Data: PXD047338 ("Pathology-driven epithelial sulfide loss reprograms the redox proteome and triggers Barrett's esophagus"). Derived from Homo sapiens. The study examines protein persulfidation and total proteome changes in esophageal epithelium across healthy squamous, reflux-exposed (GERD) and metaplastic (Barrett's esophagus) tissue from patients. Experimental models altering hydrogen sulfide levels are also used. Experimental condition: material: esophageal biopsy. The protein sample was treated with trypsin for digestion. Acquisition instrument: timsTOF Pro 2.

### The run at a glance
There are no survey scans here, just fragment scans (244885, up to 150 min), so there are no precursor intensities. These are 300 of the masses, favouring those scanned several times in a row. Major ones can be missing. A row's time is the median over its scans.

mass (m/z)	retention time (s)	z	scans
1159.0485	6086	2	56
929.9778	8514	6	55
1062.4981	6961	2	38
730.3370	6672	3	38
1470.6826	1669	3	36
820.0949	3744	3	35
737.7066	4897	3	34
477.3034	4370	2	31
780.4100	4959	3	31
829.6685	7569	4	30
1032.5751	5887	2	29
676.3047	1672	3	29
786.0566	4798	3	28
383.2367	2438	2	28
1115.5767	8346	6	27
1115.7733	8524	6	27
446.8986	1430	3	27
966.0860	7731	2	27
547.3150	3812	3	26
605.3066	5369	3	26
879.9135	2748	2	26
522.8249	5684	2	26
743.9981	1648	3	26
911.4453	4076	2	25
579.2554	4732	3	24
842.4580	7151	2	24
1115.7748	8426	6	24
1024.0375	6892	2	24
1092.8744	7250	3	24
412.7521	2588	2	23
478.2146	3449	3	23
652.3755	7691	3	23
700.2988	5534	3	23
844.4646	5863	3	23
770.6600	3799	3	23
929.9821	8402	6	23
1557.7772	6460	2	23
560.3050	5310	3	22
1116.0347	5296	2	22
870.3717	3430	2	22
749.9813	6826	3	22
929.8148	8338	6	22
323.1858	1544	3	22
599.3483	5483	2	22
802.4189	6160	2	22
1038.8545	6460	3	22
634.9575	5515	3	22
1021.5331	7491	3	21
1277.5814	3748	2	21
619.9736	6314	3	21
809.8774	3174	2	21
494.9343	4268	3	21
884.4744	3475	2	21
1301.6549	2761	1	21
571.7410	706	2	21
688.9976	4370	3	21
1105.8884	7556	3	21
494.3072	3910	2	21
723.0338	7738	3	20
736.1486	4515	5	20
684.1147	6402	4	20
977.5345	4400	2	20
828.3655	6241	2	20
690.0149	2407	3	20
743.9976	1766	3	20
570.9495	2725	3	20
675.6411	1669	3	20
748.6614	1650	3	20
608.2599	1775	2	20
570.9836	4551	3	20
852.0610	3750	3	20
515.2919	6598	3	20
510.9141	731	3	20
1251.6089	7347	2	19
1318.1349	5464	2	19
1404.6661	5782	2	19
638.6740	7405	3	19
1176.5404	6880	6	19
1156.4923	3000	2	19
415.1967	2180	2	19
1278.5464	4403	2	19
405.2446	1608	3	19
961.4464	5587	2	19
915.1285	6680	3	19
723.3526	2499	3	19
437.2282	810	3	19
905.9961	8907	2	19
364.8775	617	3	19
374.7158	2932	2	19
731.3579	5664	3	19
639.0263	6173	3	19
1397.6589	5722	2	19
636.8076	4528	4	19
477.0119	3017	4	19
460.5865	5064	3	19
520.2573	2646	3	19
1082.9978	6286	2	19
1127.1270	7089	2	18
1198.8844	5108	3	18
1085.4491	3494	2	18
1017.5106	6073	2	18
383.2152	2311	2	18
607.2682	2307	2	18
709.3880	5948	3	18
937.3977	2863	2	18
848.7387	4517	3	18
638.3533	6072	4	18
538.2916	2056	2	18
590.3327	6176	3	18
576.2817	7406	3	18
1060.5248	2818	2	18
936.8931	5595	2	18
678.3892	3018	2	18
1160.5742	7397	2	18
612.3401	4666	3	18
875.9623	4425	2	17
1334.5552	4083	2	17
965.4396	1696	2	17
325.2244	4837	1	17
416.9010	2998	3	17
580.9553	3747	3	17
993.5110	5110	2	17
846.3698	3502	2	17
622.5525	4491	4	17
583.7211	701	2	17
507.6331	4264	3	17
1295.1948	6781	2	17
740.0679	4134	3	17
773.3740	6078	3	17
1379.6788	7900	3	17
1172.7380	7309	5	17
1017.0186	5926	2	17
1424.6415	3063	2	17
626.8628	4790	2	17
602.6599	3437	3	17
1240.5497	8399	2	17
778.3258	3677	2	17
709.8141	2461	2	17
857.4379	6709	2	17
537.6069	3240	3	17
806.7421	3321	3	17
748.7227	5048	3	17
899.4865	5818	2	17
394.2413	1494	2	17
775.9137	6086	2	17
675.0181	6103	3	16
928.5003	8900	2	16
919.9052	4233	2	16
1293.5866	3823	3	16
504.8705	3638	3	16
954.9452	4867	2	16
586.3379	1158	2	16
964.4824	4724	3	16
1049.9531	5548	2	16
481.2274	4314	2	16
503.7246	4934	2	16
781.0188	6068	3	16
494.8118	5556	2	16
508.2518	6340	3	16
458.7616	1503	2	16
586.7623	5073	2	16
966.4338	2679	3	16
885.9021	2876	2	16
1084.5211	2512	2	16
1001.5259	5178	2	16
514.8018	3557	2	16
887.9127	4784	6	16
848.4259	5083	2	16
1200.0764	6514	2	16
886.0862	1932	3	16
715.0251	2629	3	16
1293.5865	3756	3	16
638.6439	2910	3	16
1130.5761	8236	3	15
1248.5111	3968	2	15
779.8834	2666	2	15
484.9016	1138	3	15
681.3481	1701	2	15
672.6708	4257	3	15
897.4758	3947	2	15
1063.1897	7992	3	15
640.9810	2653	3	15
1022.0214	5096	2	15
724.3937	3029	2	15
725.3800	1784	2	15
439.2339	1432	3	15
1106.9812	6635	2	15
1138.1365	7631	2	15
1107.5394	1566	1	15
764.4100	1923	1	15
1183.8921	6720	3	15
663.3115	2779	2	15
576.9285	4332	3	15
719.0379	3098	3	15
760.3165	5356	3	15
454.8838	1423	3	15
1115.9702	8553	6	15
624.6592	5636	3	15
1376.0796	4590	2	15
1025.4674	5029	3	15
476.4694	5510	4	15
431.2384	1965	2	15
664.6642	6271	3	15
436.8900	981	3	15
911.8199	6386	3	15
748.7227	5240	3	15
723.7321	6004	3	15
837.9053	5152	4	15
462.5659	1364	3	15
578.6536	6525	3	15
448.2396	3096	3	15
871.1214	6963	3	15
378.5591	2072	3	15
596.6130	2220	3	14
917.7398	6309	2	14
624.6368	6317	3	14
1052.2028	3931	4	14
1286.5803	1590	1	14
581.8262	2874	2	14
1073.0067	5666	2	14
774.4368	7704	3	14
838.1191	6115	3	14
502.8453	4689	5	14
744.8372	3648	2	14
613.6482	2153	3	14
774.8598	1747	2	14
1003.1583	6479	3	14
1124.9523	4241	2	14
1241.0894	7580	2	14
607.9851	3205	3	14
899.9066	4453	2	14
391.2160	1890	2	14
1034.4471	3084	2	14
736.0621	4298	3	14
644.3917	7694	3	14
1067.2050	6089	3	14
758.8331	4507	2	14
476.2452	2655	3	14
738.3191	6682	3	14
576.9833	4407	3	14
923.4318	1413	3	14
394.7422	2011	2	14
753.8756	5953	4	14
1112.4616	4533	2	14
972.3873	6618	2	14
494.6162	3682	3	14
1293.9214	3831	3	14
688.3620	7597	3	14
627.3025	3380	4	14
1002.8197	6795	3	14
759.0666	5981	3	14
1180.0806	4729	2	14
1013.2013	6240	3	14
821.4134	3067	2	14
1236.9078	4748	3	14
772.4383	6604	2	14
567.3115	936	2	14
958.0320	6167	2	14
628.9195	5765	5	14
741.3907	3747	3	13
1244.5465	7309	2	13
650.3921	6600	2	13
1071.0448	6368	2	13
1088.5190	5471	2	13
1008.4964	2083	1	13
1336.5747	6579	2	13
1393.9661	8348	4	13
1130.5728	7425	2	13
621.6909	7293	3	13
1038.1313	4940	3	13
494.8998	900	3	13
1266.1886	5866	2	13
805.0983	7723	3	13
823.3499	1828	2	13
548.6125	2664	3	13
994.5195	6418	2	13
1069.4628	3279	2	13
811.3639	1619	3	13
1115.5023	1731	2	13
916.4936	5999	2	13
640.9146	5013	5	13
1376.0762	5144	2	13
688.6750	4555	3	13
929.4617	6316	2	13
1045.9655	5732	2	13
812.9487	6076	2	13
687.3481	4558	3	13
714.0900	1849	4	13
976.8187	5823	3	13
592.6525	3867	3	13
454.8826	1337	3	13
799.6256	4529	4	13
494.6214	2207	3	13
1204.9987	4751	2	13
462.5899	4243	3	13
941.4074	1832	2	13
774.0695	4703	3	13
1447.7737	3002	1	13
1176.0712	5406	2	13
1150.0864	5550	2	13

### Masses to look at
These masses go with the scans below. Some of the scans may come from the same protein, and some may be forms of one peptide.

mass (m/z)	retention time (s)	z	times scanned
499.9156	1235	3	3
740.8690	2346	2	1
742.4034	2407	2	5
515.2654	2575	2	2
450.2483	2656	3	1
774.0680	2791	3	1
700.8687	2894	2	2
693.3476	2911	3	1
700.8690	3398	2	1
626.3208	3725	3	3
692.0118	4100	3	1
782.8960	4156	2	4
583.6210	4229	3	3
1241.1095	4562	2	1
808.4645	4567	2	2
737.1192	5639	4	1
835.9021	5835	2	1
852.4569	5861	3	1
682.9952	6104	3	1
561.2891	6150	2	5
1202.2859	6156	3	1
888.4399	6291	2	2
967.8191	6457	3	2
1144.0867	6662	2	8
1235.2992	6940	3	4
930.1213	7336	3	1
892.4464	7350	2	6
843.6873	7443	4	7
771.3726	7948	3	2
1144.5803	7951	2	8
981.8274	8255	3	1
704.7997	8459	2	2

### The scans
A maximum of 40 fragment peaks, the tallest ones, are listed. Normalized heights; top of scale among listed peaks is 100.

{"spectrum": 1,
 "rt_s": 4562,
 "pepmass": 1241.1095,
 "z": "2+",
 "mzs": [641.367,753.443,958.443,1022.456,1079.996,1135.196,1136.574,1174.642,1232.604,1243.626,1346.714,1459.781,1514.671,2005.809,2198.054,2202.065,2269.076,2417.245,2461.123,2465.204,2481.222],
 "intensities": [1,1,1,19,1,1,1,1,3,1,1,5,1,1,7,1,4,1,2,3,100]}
Peaks accounted for: precursor (2481.222), y9 (1022.456), y20 (2198.054), b14 (1459.781), y21 (2269.076), precursor-NH3²⁺ (1232.604), b13 (1346.714), b8 (753.443)
Call: VLAPASTLQSSYQIPTENSM[+15.9949]TAR (low)
Source protein: Desmoglein-2 (DSG2, Q14126), if the peptide is right

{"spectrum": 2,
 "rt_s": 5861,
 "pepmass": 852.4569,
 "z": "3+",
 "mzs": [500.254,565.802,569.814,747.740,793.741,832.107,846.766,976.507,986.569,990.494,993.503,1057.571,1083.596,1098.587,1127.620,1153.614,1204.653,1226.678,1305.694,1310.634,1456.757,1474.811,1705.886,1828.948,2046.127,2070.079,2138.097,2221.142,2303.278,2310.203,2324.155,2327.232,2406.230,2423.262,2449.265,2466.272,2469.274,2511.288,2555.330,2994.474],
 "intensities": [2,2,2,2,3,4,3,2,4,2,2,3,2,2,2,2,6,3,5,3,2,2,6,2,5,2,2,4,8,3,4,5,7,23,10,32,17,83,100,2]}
Peaks accounted for: nothing assigned
Call: no peptide assigned

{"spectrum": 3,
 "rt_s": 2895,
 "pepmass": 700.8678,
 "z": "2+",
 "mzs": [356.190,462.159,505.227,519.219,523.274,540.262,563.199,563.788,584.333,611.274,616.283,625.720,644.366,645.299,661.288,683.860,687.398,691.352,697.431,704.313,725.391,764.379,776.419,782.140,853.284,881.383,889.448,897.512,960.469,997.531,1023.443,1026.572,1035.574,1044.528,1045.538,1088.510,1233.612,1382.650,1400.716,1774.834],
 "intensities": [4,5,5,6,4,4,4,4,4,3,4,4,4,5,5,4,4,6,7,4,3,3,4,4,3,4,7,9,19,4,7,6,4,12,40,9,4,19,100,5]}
Peaks accounted for: precursor (1400.716), y10 (1088.510), y6 (704.313), b6 (584.333)
Call: AKLEAAIAEAEER (high)
Source protein: Keratin, type II cytoskeletal 7 (KRT7, P08729) (or a close relative)

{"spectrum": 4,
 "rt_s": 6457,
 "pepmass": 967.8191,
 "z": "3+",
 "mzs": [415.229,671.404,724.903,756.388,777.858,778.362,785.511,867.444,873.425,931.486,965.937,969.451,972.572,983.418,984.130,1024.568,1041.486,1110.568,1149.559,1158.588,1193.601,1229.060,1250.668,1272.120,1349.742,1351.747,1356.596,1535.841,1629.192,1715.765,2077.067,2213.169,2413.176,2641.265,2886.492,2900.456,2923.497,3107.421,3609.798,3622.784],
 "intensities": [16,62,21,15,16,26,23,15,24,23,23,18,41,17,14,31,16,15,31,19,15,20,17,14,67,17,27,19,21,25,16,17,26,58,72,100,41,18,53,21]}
Peaks accounted for: y6 (671.404), y24 (2641.265), y9 (972.572), y21²⁺ (1149.559), y22 (2413.176), y17²⁺ (931.486)
Call: FLVEDYDASSKNDFIGQSTIPLNSLK (low)
Source protein: 1-phosphatidylinositol 4,5-bisphosphate phosphodiesterase delta-1 (PLCD1, P51178), if the peptide is right

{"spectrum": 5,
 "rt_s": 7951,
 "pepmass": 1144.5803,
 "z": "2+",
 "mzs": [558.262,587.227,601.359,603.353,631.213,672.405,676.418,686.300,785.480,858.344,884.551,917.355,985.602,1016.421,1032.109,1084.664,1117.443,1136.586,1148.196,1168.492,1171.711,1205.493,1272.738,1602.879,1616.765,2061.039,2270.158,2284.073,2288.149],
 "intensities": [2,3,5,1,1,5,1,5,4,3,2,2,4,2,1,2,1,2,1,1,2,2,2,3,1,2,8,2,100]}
Peaks accounted for: precursor (2288.149), b6 (686.300), y5 (601.359), y6 (672.405), y9 (985.602), y7 (785.480), b5 (587.227), y16 (1602.879), b8 (858.344), y11 (1171.711), y20 (2061.039), y10 (1084.664), y12 (1272.738), y8 (884.551), b10 (1016.421), b11 (1117.443), b16 (1616.765)
Call: VQDDEVGDGTTSVTVLAAELLR (very high)
Source protein: T-complex protein 1 subunit beta (CCT2, P78371)

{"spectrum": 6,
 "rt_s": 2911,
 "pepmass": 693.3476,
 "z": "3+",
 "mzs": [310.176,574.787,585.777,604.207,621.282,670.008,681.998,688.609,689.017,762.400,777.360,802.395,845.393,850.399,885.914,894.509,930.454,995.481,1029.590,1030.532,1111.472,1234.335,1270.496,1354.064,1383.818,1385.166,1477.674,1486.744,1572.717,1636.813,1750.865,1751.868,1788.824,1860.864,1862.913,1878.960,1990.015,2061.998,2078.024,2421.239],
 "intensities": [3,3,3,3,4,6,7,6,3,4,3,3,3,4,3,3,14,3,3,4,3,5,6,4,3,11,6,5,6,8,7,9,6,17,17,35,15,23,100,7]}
Peaks accounted for: precursor (2078.024), y16 (1878.960), y8 (930.454), b16-NH3 (1751.868), y14 (1636.813), y15 (1750.865), y17-NH3²⁺ (995.481), b10²⁺ (574.787), y2 (310.176)
Call: AQQNNVEHKVETFSGVYK (high)
Source protein: Small ribosomal subunit protein eS7 (RPS7, P62081)

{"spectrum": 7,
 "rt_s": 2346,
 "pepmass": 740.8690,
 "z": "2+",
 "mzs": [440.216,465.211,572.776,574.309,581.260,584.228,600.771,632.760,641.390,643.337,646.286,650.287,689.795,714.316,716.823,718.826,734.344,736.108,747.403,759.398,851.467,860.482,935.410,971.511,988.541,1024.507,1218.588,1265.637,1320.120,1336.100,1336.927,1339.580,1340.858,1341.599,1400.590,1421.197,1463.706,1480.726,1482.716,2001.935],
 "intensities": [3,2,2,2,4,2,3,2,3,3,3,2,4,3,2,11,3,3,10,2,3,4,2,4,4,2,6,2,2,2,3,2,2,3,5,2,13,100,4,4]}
Peaks accounted for: y6 (747.403), y8 (988.541), y7 (860.482), y8-NH3 (971.511), b6 (734.344), y5-NH3 (643.337), y10 (1265.637)
Call: TNNYQLSDELRK (high)
Source protein: GRIP1-associated protein 1 (GRIPAP1, Q4V328)

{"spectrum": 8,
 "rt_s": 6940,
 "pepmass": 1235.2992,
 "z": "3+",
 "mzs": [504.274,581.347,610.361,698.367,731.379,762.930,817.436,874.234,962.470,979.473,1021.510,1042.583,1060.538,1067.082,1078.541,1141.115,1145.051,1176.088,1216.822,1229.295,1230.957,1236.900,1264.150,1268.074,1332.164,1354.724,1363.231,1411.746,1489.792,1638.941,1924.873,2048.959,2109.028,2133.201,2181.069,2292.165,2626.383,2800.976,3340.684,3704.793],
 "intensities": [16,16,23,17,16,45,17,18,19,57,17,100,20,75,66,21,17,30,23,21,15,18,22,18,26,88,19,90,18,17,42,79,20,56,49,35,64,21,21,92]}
Peaks accounted for: y9 (1042.583), y13 (1411.746), y12 (1354.724), b20-H2O (2048.959), y20²⁺ (1067.082), b10 (1078.541), y25 (2626.383), b9 (979.473), y20 (2133.201), y14²⁺ (762.930), precursor-H2O³⁺ (1229.295), b10-H2O (1060.538), y26²⁺ (1363.231), y4 (504.274)
Call: NVIATETSYVTGSTM[+15.9949]PPTTVILGPSQPQSLIVTER (low)
Source protein: Desmoglein-2 (DSG2, Q14126), if the peptide is right

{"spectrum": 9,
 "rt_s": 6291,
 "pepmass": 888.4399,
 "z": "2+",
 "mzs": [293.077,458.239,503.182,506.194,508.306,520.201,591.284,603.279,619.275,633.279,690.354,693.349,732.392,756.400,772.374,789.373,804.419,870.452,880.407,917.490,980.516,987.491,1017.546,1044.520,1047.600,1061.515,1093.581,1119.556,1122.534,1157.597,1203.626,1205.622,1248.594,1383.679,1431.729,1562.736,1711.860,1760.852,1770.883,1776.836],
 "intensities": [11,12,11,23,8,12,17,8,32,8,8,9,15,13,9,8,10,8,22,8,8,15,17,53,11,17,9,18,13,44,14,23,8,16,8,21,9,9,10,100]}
Peaks accounted for: y10 (1044.520), y11 (1157.597), b5 (619.275), b4 (506.194), y14 (1562.736), y9 (987.491), int NEM[+31.9898]I (520.201), y4 (508.306), y10-CH4SO (980.516), b7 (789.373)
Call: VNEM[+31.9898]IIGGGM[+15.9949]AFTFLK (low)
Source protein: Phosphoglycerate kinase 1 (PGK1, P00558), if the peptide is right

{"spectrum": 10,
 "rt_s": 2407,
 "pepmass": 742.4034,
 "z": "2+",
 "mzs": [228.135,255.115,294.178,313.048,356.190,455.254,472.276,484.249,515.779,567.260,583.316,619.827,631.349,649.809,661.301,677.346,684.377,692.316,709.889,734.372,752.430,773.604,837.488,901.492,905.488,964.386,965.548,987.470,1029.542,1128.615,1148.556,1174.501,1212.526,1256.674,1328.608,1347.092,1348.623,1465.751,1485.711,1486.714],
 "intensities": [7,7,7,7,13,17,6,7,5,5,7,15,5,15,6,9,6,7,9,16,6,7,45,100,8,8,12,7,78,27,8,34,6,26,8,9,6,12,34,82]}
Peaks accounted for: y8 (901.492), y9 (1029.542), y8-CH4SO (837.488), y10 (1128.615), y11 (1256.674), b4 (455.254), b7-NH3 (734.372), b3 (356.190), y9-CH4SO (965.548), b5 (583.316), int QQVQ (484.249), b2 (228.135)
Call: VQQVQPAM[+15.9949]QAVIR (high)
Source protein: Protein Niban 2 (NIBAN2, Q96TA1)

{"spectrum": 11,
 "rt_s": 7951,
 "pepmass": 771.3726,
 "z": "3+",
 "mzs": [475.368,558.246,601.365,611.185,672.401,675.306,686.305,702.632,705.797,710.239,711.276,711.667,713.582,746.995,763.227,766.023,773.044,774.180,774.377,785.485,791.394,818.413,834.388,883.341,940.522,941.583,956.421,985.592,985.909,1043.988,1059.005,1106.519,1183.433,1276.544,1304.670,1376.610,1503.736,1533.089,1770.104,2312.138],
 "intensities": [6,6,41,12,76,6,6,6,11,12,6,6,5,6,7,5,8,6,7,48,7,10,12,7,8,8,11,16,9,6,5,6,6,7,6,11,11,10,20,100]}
Peaks accounted for: y6 (672.401), y7 (785.485), y5 (601.365), y9 (985.592), b5 (611.185)
Call: VQDDEVGDGTTSVTVLAAELLR plus an aluminium ion in place of three protons (+23.958 Da), site not determined (low)
Source protein: T-complex protein 1 subunit beta (CCT2, P78371), if the peptide is right

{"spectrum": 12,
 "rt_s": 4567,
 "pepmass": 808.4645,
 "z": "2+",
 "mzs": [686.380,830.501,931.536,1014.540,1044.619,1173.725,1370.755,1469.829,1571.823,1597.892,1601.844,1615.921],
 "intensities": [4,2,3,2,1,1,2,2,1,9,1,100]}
Peaks accounted for: precursor (1615.921), y8 (931.536), y7 (830.501), b13 (1469.829), b9 (1014.540), b12 (1370.755), y9 (1044.619)
Call: [+42.0106]-SLSNKLTLDKLDVK (high)
Source protein: Phosphoglycerate kinase 1 (PGK1, P00558)

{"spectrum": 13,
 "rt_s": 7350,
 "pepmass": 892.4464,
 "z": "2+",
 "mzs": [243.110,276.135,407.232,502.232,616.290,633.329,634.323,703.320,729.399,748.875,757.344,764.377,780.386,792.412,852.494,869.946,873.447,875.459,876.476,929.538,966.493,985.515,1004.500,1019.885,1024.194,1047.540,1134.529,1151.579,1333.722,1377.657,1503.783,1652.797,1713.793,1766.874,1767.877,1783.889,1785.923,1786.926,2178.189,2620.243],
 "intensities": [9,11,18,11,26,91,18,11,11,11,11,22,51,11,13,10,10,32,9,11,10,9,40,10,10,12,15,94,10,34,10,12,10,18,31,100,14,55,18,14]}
Peaks accounted for: precursor (1783.889), b10 (1151.579), y5 (633.329), y6 (780.386), b9 (1004.500), b12 (1377.657), b8 (875.459), y5-NH3 (616.290), y3 (407.232), b10-NH3 (1134.529), b14 (1652.797), int FQ (276.135), int PEFQ (502.232)
Call: LTGKDVNFEFPEFQL (high)
Source protein: Small ribosomal subunit protein eS7 (RPS7, P62081)

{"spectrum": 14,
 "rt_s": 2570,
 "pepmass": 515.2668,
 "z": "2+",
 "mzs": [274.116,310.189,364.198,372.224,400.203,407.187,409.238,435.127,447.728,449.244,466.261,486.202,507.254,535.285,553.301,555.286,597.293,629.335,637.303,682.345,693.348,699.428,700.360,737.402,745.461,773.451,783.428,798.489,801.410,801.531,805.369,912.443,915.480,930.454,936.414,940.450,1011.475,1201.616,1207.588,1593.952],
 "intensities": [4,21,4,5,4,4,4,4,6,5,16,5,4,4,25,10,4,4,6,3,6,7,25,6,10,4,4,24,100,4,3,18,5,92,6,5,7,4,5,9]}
Peaks accounted for: y7 (801.410), y8 (930.454), y5 (553.301), y6 (700.360), y8-H2O (912.443), y4 (466.261), y4-NH3 (449.244), y3 (409.238), int SGVY (407.187), y5-H2O (535.285), y6-H2O (682.345)
Call: VETFSGVYK (very high)
Source protein: Small ribosomal subunit protein eS7 (RPS7, P62081)

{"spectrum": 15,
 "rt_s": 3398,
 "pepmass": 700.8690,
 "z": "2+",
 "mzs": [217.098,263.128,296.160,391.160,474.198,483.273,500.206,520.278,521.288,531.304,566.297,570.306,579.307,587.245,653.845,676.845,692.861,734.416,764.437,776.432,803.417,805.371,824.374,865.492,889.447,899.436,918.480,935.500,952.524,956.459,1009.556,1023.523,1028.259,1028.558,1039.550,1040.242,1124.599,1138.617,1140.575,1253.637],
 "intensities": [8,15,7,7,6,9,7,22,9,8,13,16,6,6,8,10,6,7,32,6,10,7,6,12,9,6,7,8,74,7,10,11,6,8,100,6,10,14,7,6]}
Peaks accounted for: y9 (1039.550), y8 (952.524), y6 (764.437), y9²⁺ (520.278), y10 (1138.617), y7 (865.492), y8-NH3 (935.500), b8-H2O (805.371), y11 (1253.637)
Call: FDVSSTSVFKQR (high)
Source protein: Protein Niban 2 (NIBAN2, Q96TA1)

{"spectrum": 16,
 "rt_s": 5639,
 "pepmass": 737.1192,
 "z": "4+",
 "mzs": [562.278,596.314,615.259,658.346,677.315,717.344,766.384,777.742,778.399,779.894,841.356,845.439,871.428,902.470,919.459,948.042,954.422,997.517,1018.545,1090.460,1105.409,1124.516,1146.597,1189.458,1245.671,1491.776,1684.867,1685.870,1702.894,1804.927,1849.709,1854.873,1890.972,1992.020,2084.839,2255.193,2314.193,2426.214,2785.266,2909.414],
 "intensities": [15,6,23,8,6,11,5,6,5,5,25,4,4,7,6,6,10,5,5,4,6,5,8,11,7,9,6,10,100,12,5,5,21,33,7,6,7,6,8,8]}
Peaks accounted for: y15 (1702.894), y18 (1992.020), b7 (841.356), b5 (615.259), y17 (1890.972), y5 (562.278), y15-NH3 (1685.870), y13 (1491.776), y10 (1146.597), y11 (1245.671), y21-NH3 (2314.193), y16²⁺ (902.470), y6 (677.315), y21³⁺ (777.742), y15-H2O (1684.867), b10-H2O (1124.516)
Call: VEEQEPELTSTPNFVVEVIKN[+0.9840]DDGKK (high)
Source protein: Complement component 1 Q subcomponent-binding protein, mitochondrial (C1QBP, Q07021)

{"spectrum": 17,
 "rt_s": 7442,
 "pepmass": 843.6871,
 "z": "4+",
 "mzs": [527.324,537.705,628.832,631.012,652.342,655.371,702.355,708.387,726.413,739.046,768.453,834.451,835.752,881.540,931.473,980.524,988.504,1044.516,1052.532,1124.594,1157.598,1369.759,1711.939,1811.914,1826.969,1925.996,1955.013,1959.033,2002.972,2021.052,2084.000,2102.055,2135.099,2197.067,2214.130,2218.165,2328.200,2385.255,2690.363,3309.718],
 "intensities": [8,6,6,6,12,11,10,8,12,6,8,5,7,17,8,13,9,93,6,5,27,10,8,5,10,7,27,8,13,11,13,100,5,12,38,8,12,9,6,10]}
Peaks accounted for: b18 (2102.055), y10 (1044.516), y11 (1157.598), b8 (881.540), b18-H2O (2084.000), y6 (726.413), b20 (2328.200), b6 (655.371), b21 (2385.255), b7 (768.453), b5 (527.324), b19³⁺ (739.046)
Call: VADKIQLINNMLDKVNEM[+31.9898]IIGGGM[+15.9949]AFTFLK (low)
Source protein: Phosphoglycerate kinase 1 (PGK1, P00558), if the peptide is right

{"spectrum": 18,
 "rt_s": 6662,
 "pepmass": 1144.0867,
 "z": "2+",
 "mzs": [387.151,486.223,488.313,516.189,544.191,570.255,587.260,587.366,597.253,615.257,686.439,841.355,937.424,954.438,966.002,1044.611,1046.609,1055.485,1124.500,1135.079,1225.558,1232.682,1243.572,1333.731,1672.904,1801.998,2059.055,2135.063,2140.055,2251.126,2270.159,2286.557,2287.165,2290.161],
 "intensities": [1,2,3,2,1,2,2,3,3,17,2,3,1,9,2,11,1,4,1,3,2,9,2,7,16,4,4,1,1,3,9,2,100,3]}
Relative to scan 16, the neutral mass is about 658.29 Da lighter. Shared peaks include scan 16's b5 and b7. Moved by the same mass: that scan's y10 to 488.313 (y4 here), y15 to 1044.611 (y9 here), y17 to 1232.682 (y11 here), y18 to 1333.731 (y12 here).
Peaks accounted for: precursor (2287.165), b5 (615.257), y15 (1672.904), y9 (1044.611), y11 (1232.682), b8 (954.438), y12 (1333.731), b9 (1055.485), y18 (2059.055), b7 (841.355), b5-H2O (597.253), y5 (587.366), precursor-H2O²⁺ (1135.079), y4 (488.313), b11 (1243.572), b4 (486.223), y6 (686.439), int EEQE (516.189), b11-H2O (1225.558), b10-H2O (1124.500), b8-NH3 (937.424), int EEQ (387.151)
Call: VEEQEPELTSTPNFVVEVIK (very high)
Source protein: Complement component 1 Q subcomponent-binding protein, mitochondrial (C1QBP, Q07021)

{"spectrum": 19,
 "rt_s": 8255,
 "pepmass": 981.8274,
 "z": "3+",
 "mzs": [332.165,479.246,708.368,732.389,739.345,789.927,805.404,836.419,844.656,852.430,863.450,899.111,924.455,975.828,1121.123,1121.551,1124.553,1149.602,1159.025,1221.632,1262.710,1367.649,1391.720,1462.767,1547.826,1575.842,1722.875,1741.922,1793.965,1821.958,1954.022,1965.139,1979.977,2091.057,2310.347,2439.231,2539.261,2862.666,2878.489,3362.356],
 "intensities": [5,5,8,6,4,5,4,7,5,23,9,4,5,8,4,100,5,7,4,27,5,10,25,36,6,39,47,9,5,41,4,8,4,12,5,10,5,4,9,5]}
Peaks accounted for: y10 (1121.551), b15 (1722.875), b16 (1821.958), b14 (1575.842), b13 (1462.767), b12 (1391.720), b7 (852.430), y19 (2091.057), y12 (1367.649), b22 (2439.231), precursor-NH3³⁺ (975.828), y6 (708.368), y7 (836.419), b10 (1149.602), b6 (739.345)
Call: NHVQPYIPSILEALM[+15.9949]VPTSQGFTEVR isolated at M+1 (high)
Source protein: Protein Niban 2 (NIBAN2, Q96TA1)

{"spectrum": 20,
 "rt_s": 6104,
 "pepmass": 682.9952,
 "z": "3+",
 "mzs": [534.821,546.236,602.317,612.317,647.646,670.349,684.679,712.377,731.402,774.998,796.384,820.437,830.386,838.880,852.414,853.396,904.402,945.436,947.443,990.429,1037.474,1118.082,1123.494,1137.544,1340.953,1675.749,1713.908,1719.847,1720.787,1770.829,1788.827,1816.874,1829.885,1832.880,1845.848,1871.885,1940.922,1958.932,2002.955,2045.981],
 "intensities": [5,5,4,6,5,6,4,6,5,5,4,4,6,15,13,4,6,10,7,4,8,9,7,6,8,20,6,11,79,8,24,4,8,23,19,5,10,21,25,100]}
Peaks accounted for: nothing assigned
Call: no peptide assigned

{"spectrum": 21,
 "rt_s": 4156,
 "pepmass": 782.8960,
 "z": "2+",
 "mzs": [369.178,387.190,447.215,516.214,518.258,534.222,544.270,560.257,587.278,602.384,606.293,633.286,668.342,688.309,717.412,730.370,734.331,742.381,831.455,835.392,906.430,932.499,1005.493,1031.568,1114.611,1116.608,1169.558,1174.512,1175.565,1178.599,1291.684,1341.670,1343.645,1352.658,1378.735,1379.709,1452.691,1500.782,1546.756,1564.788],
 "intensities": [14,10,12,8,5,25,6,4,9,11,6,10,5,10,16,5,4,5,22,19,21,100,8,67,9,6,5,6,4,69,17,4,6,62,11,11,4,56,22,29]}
Peaks accounted for: y9 (932.499), y11 (1178.599), y10 (1031.568), precursor (1564.788), b5 (534.222), y8 (831.455), y12 (1291.684), y7 (717.412), b4-H2O (369.178), y6 (602.384), y13 (1378.735), b4 (387.190), b6 (633.286), y11-CH4SO (1114.611), b5-H2O (516.214), b12-H2O (1174.512), b7 (734.331)
Call: DASLM[+15.9949]VTNDGATILK (very high)
Source protein: T-complex protein 1 subunit beta (CCT2, P78371)
Likely co-fragmented peptide: ITPSYVAFTPEGER (2+), giving y5 (587.278), y7 (835.392), y8 (906.430), y9 (1005.493)

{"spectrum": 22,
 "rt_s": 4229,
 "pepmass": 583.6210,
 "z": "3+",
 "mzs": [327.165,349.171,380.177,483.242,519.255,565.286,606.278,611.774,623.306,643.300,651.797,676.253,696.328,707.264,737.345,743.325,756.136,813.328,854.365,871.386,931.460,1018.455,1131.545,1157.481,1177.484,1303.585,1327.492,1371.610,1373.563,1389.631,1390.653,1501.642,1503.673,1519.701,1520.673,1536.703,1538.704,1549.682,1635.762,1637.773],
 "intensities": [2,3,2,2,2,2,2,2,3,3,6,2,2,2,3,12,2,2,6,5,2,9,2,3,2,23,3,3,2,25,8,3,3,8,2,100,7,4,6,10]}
Peaks accounted for: y13 (1536.703), y12 (1389.631), y6 (743.325), y8 (1018.455), y13-NH3 (1519.701), y11²⁺ (651.797), y14 (1635.762), y7-NH3 (854.365), y7 (871.386), y11-NH3²⁺ (643.300), y12-H2O (1371.610), y3 (349.171), y10²⁺ (623.306), y5 (606.278), y9 (1131.545)
Call: IVFSGNLFQHQEDSK (very high)
Source protein: Protein Niban 2 (NIBAN2, Q96TA1)

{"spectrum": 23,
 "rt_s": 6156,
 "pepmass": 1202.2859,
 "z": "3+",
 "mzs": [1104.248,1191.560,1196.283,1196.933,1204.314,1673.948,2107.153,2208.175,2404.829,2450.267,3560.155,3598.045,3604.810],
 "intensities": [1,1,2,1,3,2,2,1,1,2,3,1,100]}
Peaks accounted for: precursor (3604.810), precursor-H2O³⁺ (1196.283), b20 (2107.153), b21 (2208.175)
Call: LKPAFIKPYGTVTAANSSFLTDGASAM[+15.9949]LIM[+15.9949]AEEK (low)
Source protein: Trifunctional enzyme subunit beta, mitochondrial (HADHB, P55084), if the peptide is right

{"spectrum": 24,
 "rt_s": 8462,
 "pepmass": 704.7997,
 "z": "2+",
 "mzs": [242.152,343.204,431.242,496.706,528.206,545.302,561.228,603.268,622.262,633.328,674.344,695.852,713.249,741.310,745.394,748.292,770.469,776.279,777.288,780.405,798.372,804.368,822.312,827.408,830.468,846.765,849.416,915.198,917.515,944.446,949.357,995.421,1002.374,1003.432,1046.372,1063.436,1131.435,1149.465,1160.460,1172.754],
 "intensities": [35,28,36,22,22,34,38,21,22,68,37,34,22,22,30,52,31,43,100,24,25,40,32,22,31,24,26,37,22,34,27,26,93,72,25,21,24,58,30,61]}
Peaks accounted for: b8 (1002.374), y5 (633.328), b9 (1149.465), a6 (748.292), b6 (776.279), y2-H2O (242.152), b9-H2O (1131.435), y6 (780.405)
Call: DVNFEFPEFQL with an aluminium ion in place of three protons (+23.958 Da) (unlocalised) (low)
Source protein: Small ribosomal subunit protein eS7 (RPS7, P62081), if the peptide is right

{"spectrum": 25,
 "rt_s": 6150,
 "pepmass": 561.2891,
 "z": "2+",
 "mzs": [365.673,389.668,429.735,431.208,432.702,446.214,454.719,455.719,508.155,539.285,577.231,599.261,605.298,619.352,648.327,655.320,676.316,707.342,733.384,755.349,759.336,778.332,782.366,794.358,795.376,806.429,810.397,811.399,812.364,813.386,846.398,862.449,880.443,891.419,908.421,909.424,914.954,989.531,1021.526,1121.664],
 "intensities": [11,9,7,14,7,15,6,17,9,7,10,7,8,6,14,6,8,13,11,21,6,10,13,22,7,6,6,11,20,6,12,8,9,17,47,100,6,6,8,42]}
Peaks accounted for: y9 (909.424), y8-H2O (794.358), y7 (755.349), y8 (812.364), y9-H2O (891.419), a7 (648.327), b6 (605.298), b7 (676.316)
Call: VLPGVDALSNI and an aluminium ion in place of three protons (+23.958 Da), position not fixed by the fragments (high)
Source protein: Phosphoglycerate kinase 1 (PGK1, P00558)

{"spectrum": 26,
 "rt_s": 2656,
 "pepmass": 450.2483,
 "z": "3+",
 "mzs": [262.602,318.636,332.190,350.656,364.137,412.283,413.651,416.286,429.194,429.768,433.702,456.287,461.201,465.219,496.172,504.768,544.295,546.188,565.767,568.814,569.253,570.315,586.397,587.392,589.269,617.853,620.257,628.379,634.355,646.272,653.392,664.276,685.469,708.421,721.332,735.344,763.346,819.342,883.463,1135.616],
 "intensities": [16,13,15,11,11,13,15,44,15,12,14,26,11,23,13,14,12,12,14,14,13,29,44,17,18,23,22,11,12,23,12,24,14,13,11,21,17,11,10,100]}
Peaks accounted for: y6 (586.397), y4 (416.286), b5 (664.276), b5-H2O (646.272), b6 (763.346), y7 (685.469)
Call: DM[+31.9898]RQTVAVGVIK (very low)
Source protein: Elongation factor 1-alpha 1 (EEF1A1, P68104) (or a close relative), if the peptide is right

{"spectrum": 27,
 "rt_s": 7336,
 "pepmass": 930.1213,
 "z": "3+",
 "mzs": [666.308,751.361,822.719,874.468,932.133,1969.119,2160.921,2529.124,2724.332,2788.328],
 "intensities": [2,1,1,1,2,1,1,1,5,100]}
Peaks accounted for: b11²⁺ (666.308), b22 (2529.124), b13²⁺ (751.361)
Call: [+42.0106]-M[+15.9949]DSGRDFLTLHGLQDDEDLQALLK (low)
Source protein: 1-phosphatidylinositol 4,5-bisphosphate phosphodiesterase delta-1 (PLCD1, P51178), if the peptide is right

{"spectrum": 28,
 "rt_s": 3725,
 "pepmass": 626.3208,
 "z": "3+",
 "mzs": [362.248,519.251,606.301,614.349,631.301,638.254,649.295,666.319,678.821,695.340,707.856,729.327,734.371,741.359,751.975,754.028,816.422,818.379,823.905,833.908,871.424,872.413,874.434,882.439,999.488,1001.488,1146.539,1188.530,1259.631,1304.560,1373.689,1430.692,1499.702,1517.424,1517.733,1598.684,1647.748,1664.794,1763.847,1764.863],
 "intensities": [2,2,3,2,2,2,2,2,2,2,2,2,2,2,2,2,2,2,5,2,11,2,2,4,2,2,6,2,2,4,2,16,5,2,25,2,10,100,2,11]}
Relative to scan 22, this peptide measures about 128.10 Da heavier. Shifted by that mass: that scan's y5 to 734.371 (y6 here), y6 to 871.424 (y7 here), y7 to 999.488 (y8 here), y8 to 1146.539 (y9 here), y9 to 1259.631 (y10 here).
Peaks accounted for: y14 (1664.794), y13 (1517.733), y12 (1430.692), y7 (871.424), y14-NH3 (1647.748), y9 (1146.539), y13-H2O (1499.702), y14-H2O²⁺ (823.905), y15²⁺ (882.439), y5 (606.301), y8 (999.488), y6 (734.371), y15 (1763.847), y11 (1373.689), y11-NH3²⁺ (678.821), y10 (1259.631)
Call: IVFSGNLFQHQEDSKK (very high)
Source protein: Protein Niban 2 (NIBAN2, Q96TA1)

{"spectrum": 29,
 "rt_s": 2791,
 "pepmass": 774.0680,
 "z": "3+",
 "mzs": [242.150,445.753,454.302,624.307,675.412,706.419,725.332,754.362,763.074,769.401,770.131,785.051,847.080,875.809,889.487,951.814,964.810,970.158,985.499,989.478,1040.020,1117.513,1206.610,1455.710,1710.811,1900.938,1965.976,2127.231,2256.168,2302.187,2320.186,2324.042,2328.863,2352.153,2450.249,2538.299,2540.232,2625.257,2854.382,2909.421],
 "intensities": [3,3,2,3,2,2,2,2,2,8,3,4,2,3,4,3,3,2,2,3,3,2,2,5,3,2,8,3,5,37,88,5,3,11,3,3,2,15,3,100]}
Peaks accounted for: precursor (2320.186), y17 (1965.976), y7 (889.487), y14 (1710.811), y18²⁺ (1040.020), b2 (242.150), b7-H2O (706.419), b4 (454.302), y10 (1206.610)
Call: QLIVGVNKM[+15.9949]DSTEPPYSQK[+14.0157]R (very low)
Source protein: Elongation factor 1-alpha 1 (EEF1A1, P68104) (or a close relative), if the peptide is right

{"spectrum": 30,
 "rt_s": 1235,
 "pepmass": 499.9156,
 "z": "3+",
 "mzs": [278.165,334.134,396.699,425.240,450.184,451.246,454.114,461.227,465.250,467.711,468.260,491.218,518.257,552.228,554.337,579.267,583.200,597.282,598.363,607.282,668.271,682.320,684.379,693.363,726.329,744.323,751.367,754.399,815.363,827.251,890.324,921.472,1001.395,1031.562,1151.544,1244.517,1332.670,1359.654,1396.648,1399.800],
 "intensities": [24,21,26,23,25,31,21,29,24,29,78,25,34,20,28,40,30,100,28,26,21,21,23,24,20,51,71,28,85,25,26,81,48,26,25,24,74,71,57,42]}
Peaks accounted for: y5 (597.282), y7 (815.363), y9-CH4SO (921.472), y7-CH4SO (751.367), y6 (744.323), y5-H2O (579.267), b8 (754.399)
Call: TPGKEAVAM[+15.9949]ESYAK (low)
Source protein: T-complex protein 1 subunit beta (CCT2, P78371), if the peptide is right

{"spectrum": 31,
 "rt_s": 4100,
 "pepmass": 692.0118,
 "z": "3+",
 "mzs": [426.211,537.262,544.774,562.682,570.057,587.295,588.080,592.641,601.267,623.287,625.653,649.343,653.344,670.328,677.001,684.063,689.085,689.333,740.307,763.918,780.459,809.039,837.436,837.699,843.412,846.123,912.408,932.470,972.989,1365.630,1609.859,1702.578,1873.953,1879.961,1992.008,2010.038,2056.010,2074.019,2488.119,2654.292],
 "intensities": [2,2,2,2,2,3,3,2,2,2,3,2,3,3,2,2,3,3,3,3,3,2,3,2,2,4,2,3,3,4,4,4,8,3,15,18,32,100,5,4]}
Peaks accounted for: precursor (2074.019), y16 (1873.953), y14²⁺ (837.436), y13²⁺ (763.918), y17²⁺ (972.989)
Call: EAAEM[+15.9949]GK[+28.0313]GSFKYAWVLDK (very low); alternatively EAAEM[+15.9949]GKGSFK[+28.0313]YAWVLDK (very low)
Localization is not certain.
Source protein: Elongation factor 1-alpha 1 (EEF1A1, P68104) (or a close relative), if the peptide is right

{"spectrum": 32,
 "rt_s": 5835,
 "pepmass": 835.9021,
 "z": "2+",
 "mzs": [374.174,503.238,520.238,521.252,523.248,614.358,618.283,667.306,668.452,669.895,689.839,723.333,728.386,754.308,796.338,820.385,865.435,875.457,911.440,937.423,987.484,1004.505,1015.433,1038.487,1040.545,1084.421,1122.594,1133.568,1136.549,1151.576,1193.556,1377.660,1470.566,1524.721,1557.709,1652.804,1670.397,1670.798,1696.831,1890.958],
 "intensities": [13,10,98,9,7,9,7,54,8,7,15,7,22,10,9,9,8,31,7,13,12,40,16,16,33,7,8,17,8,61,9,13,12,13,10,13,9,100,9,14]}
Against scan 13, this peptide measures about 113.09 Da lighter. Recurring here: scan 13's b8, b9, b10 and b12. Moved by the same mass: that scan's y5 to 520.238 (y4 here), y6 to 667.306 (y5 here).
Peaks accounted for: precursor (1670.798), y4 (520.238), b10 (1151.576), y5 (667.306), b9 (1004.505), b8 (875.457), b7 (728.386), b10-H2O (1133.568), b12 (1377.660), b13 (1524.721), b9-NH3 (987.484), y13 (1557.709), b6 (614.358), y6 (796.338)
Call: LTGKDVNFEFPEFQ (very high)
Source protein: Small ribosomal subunit protein eS7 (RPS7, P62081)

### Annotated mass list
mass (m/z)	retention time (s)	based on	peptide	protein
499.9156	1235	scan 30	TPGKEAVAM[+15.9949]ESYAK (uncertain)	CCT2, if the peptide is right
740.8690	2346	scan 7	TNNYQLSDELRK	GRIPAP1
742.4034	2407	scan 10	VQQVQPAM[+15.9949]QAVIR	NIBAN2
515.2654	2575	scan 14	VETFSGVYK	RPS7
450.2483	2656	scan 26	DM[+31.9898]RQTVAVGVIK (only a guess)	EEF1A1 (or a close relative), if the peptide is right
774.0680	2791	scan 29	QLIVGVNKM[+15.9949]DSTEPPYSQK[+14.0157]R (only a guess)	EEF1A1 (or a close relative), if the peptide is right
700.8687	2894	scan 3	AKLEAAIAEAEER	KRT7 (or a close relative)
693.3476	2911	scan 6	AQQNNVEHKVETFSGVYK	RPS7
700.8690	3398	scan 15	FDVSSTSVFKQR	NIBAN2
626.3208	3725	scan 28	IVFSGNLFQHQEDSKK	NIBAN2
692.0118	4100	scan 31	EAAEM[+15.9949]GK[+28.0313]GSFKYAWVLDK (only a guess)	EEF1A1 (or a close relative), if the peptide is right
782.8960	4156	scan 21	DASLM[+15.9949]VTNDGATILK	CCT2
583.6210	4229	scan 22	IVFSGNLFQHQEDSK	NIBAN2
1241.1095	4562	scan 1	VLAPASTLQSSYQIPTENSM[+15.9949]TAR (uncertain)	DSG2, if the peptide is right
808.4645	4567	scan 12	[+42.0106]-SLSNKLTLDKLDVK	PGK1
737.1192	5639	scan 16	VEEQEPELTSTPNFVVEVIKN[+0.9840]DDGKK	C1QBP
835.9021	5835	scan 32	LTGKDVNFEFPEFQ	RPS7
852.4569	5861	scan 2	unknown	-
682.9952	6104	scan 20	unknown	-
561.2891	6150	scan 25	VLPGVDALSNI + an aluminium ion in place of three protons (+23.958 Da) (site open)	PGK1
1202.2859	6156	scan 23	LKPAFIKPYGTVTAANSSFLTDGASAM[+15.9949]LIM[+15.9949]AEEK (uncertain)	HADHB, if the peptide is right
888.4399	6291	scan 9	VNEM[+31.9898]IIGGGM[+15.9949]AFTFLK (only a guess)	PGK1, if the peptide is right
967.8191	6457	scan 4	FLVEDYDASSKNDFIGQSTIPLNSLK (uncertain)	PLCD1, if the peptide is right
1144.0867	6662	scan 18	VEEQEPELTSTPNFVVEVIK	C1QBP
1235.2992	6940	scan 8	NVIATETSYVTGSTM[+15.9949]PPTTVILGPSQPQSLIVTER (uncertain)	DSG2, if the peptide is right
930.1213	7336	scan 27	[+42.0106]-M[+15.9949]DSGRDFLTLHGLQDDEDLQALLK (uncertain)	PLCD1, if the peptide is right
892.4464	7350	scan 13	LTGKDVNFEFPEFQL	RPS7
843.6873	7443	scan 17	VADKIQLINNMLDKVNEM[+31.9898]IIGGGM[+15.9949]AFTFLK (only a guess)	PGK1, if the peptide is right
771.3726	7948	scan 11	VQDDEVGDGTTSVTVLAAELLR, carrying an aluminium ion in place of three protons (+23.958 Da) at an undetermined site (only a guess)	CCT2, if the peptide is right
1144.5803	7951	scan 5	VQDDEVGDGTTSVTVLAAELLR	CCT2
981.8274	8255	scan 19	NHVQPYIPSILEALM[+15.9949]VPTSQGFTEVR isolated at M+1	NIBAN2
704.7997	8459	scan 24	DVNFEFPEFQL plus an aluminium ion in place of three protons (+23.958 Da), site not determined (only a guess)	RPS7, if the peptide is right

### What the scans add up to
- Scans 5 and 21: 2 peptides of T-complex protein 1 subunit beta (CCT2, P78371). These scans cover residues 58-72 and 90-111 of its 535 residues. Scans 11 and 30 may belong here too.
- Scans 6, 13, 14 and 32: 4 peptides of Small ribosomal subunit protein eS7 (RPS7, P62081). These scans cover residues 161-178 and 180-194 of its 194 residues. Scan 24 may belong here too.
- Scans 10, 15, 19, 22 and 28: 5 peptides of Protein Niban 2 (NIBAN2, Q96TA1). These scans cover residues 69-84, 294-306, 337-362 and 421-432 of its 746 residues.
- Scans 12 and 25: 2 peptides of Phosphoglycerate kinase 1 (PGK1, P00558). These scans cover residues 2-15 and 407-417 of its 417 residues. Scans 9 and 17 may belong here too.
- Scans 16 and 18: 2 peptides of Complement component 1 Q subcomponent-binding protein, mitochondrial (C1QBP, Q07021). These scans cover residues 155-180 of its 282 residues.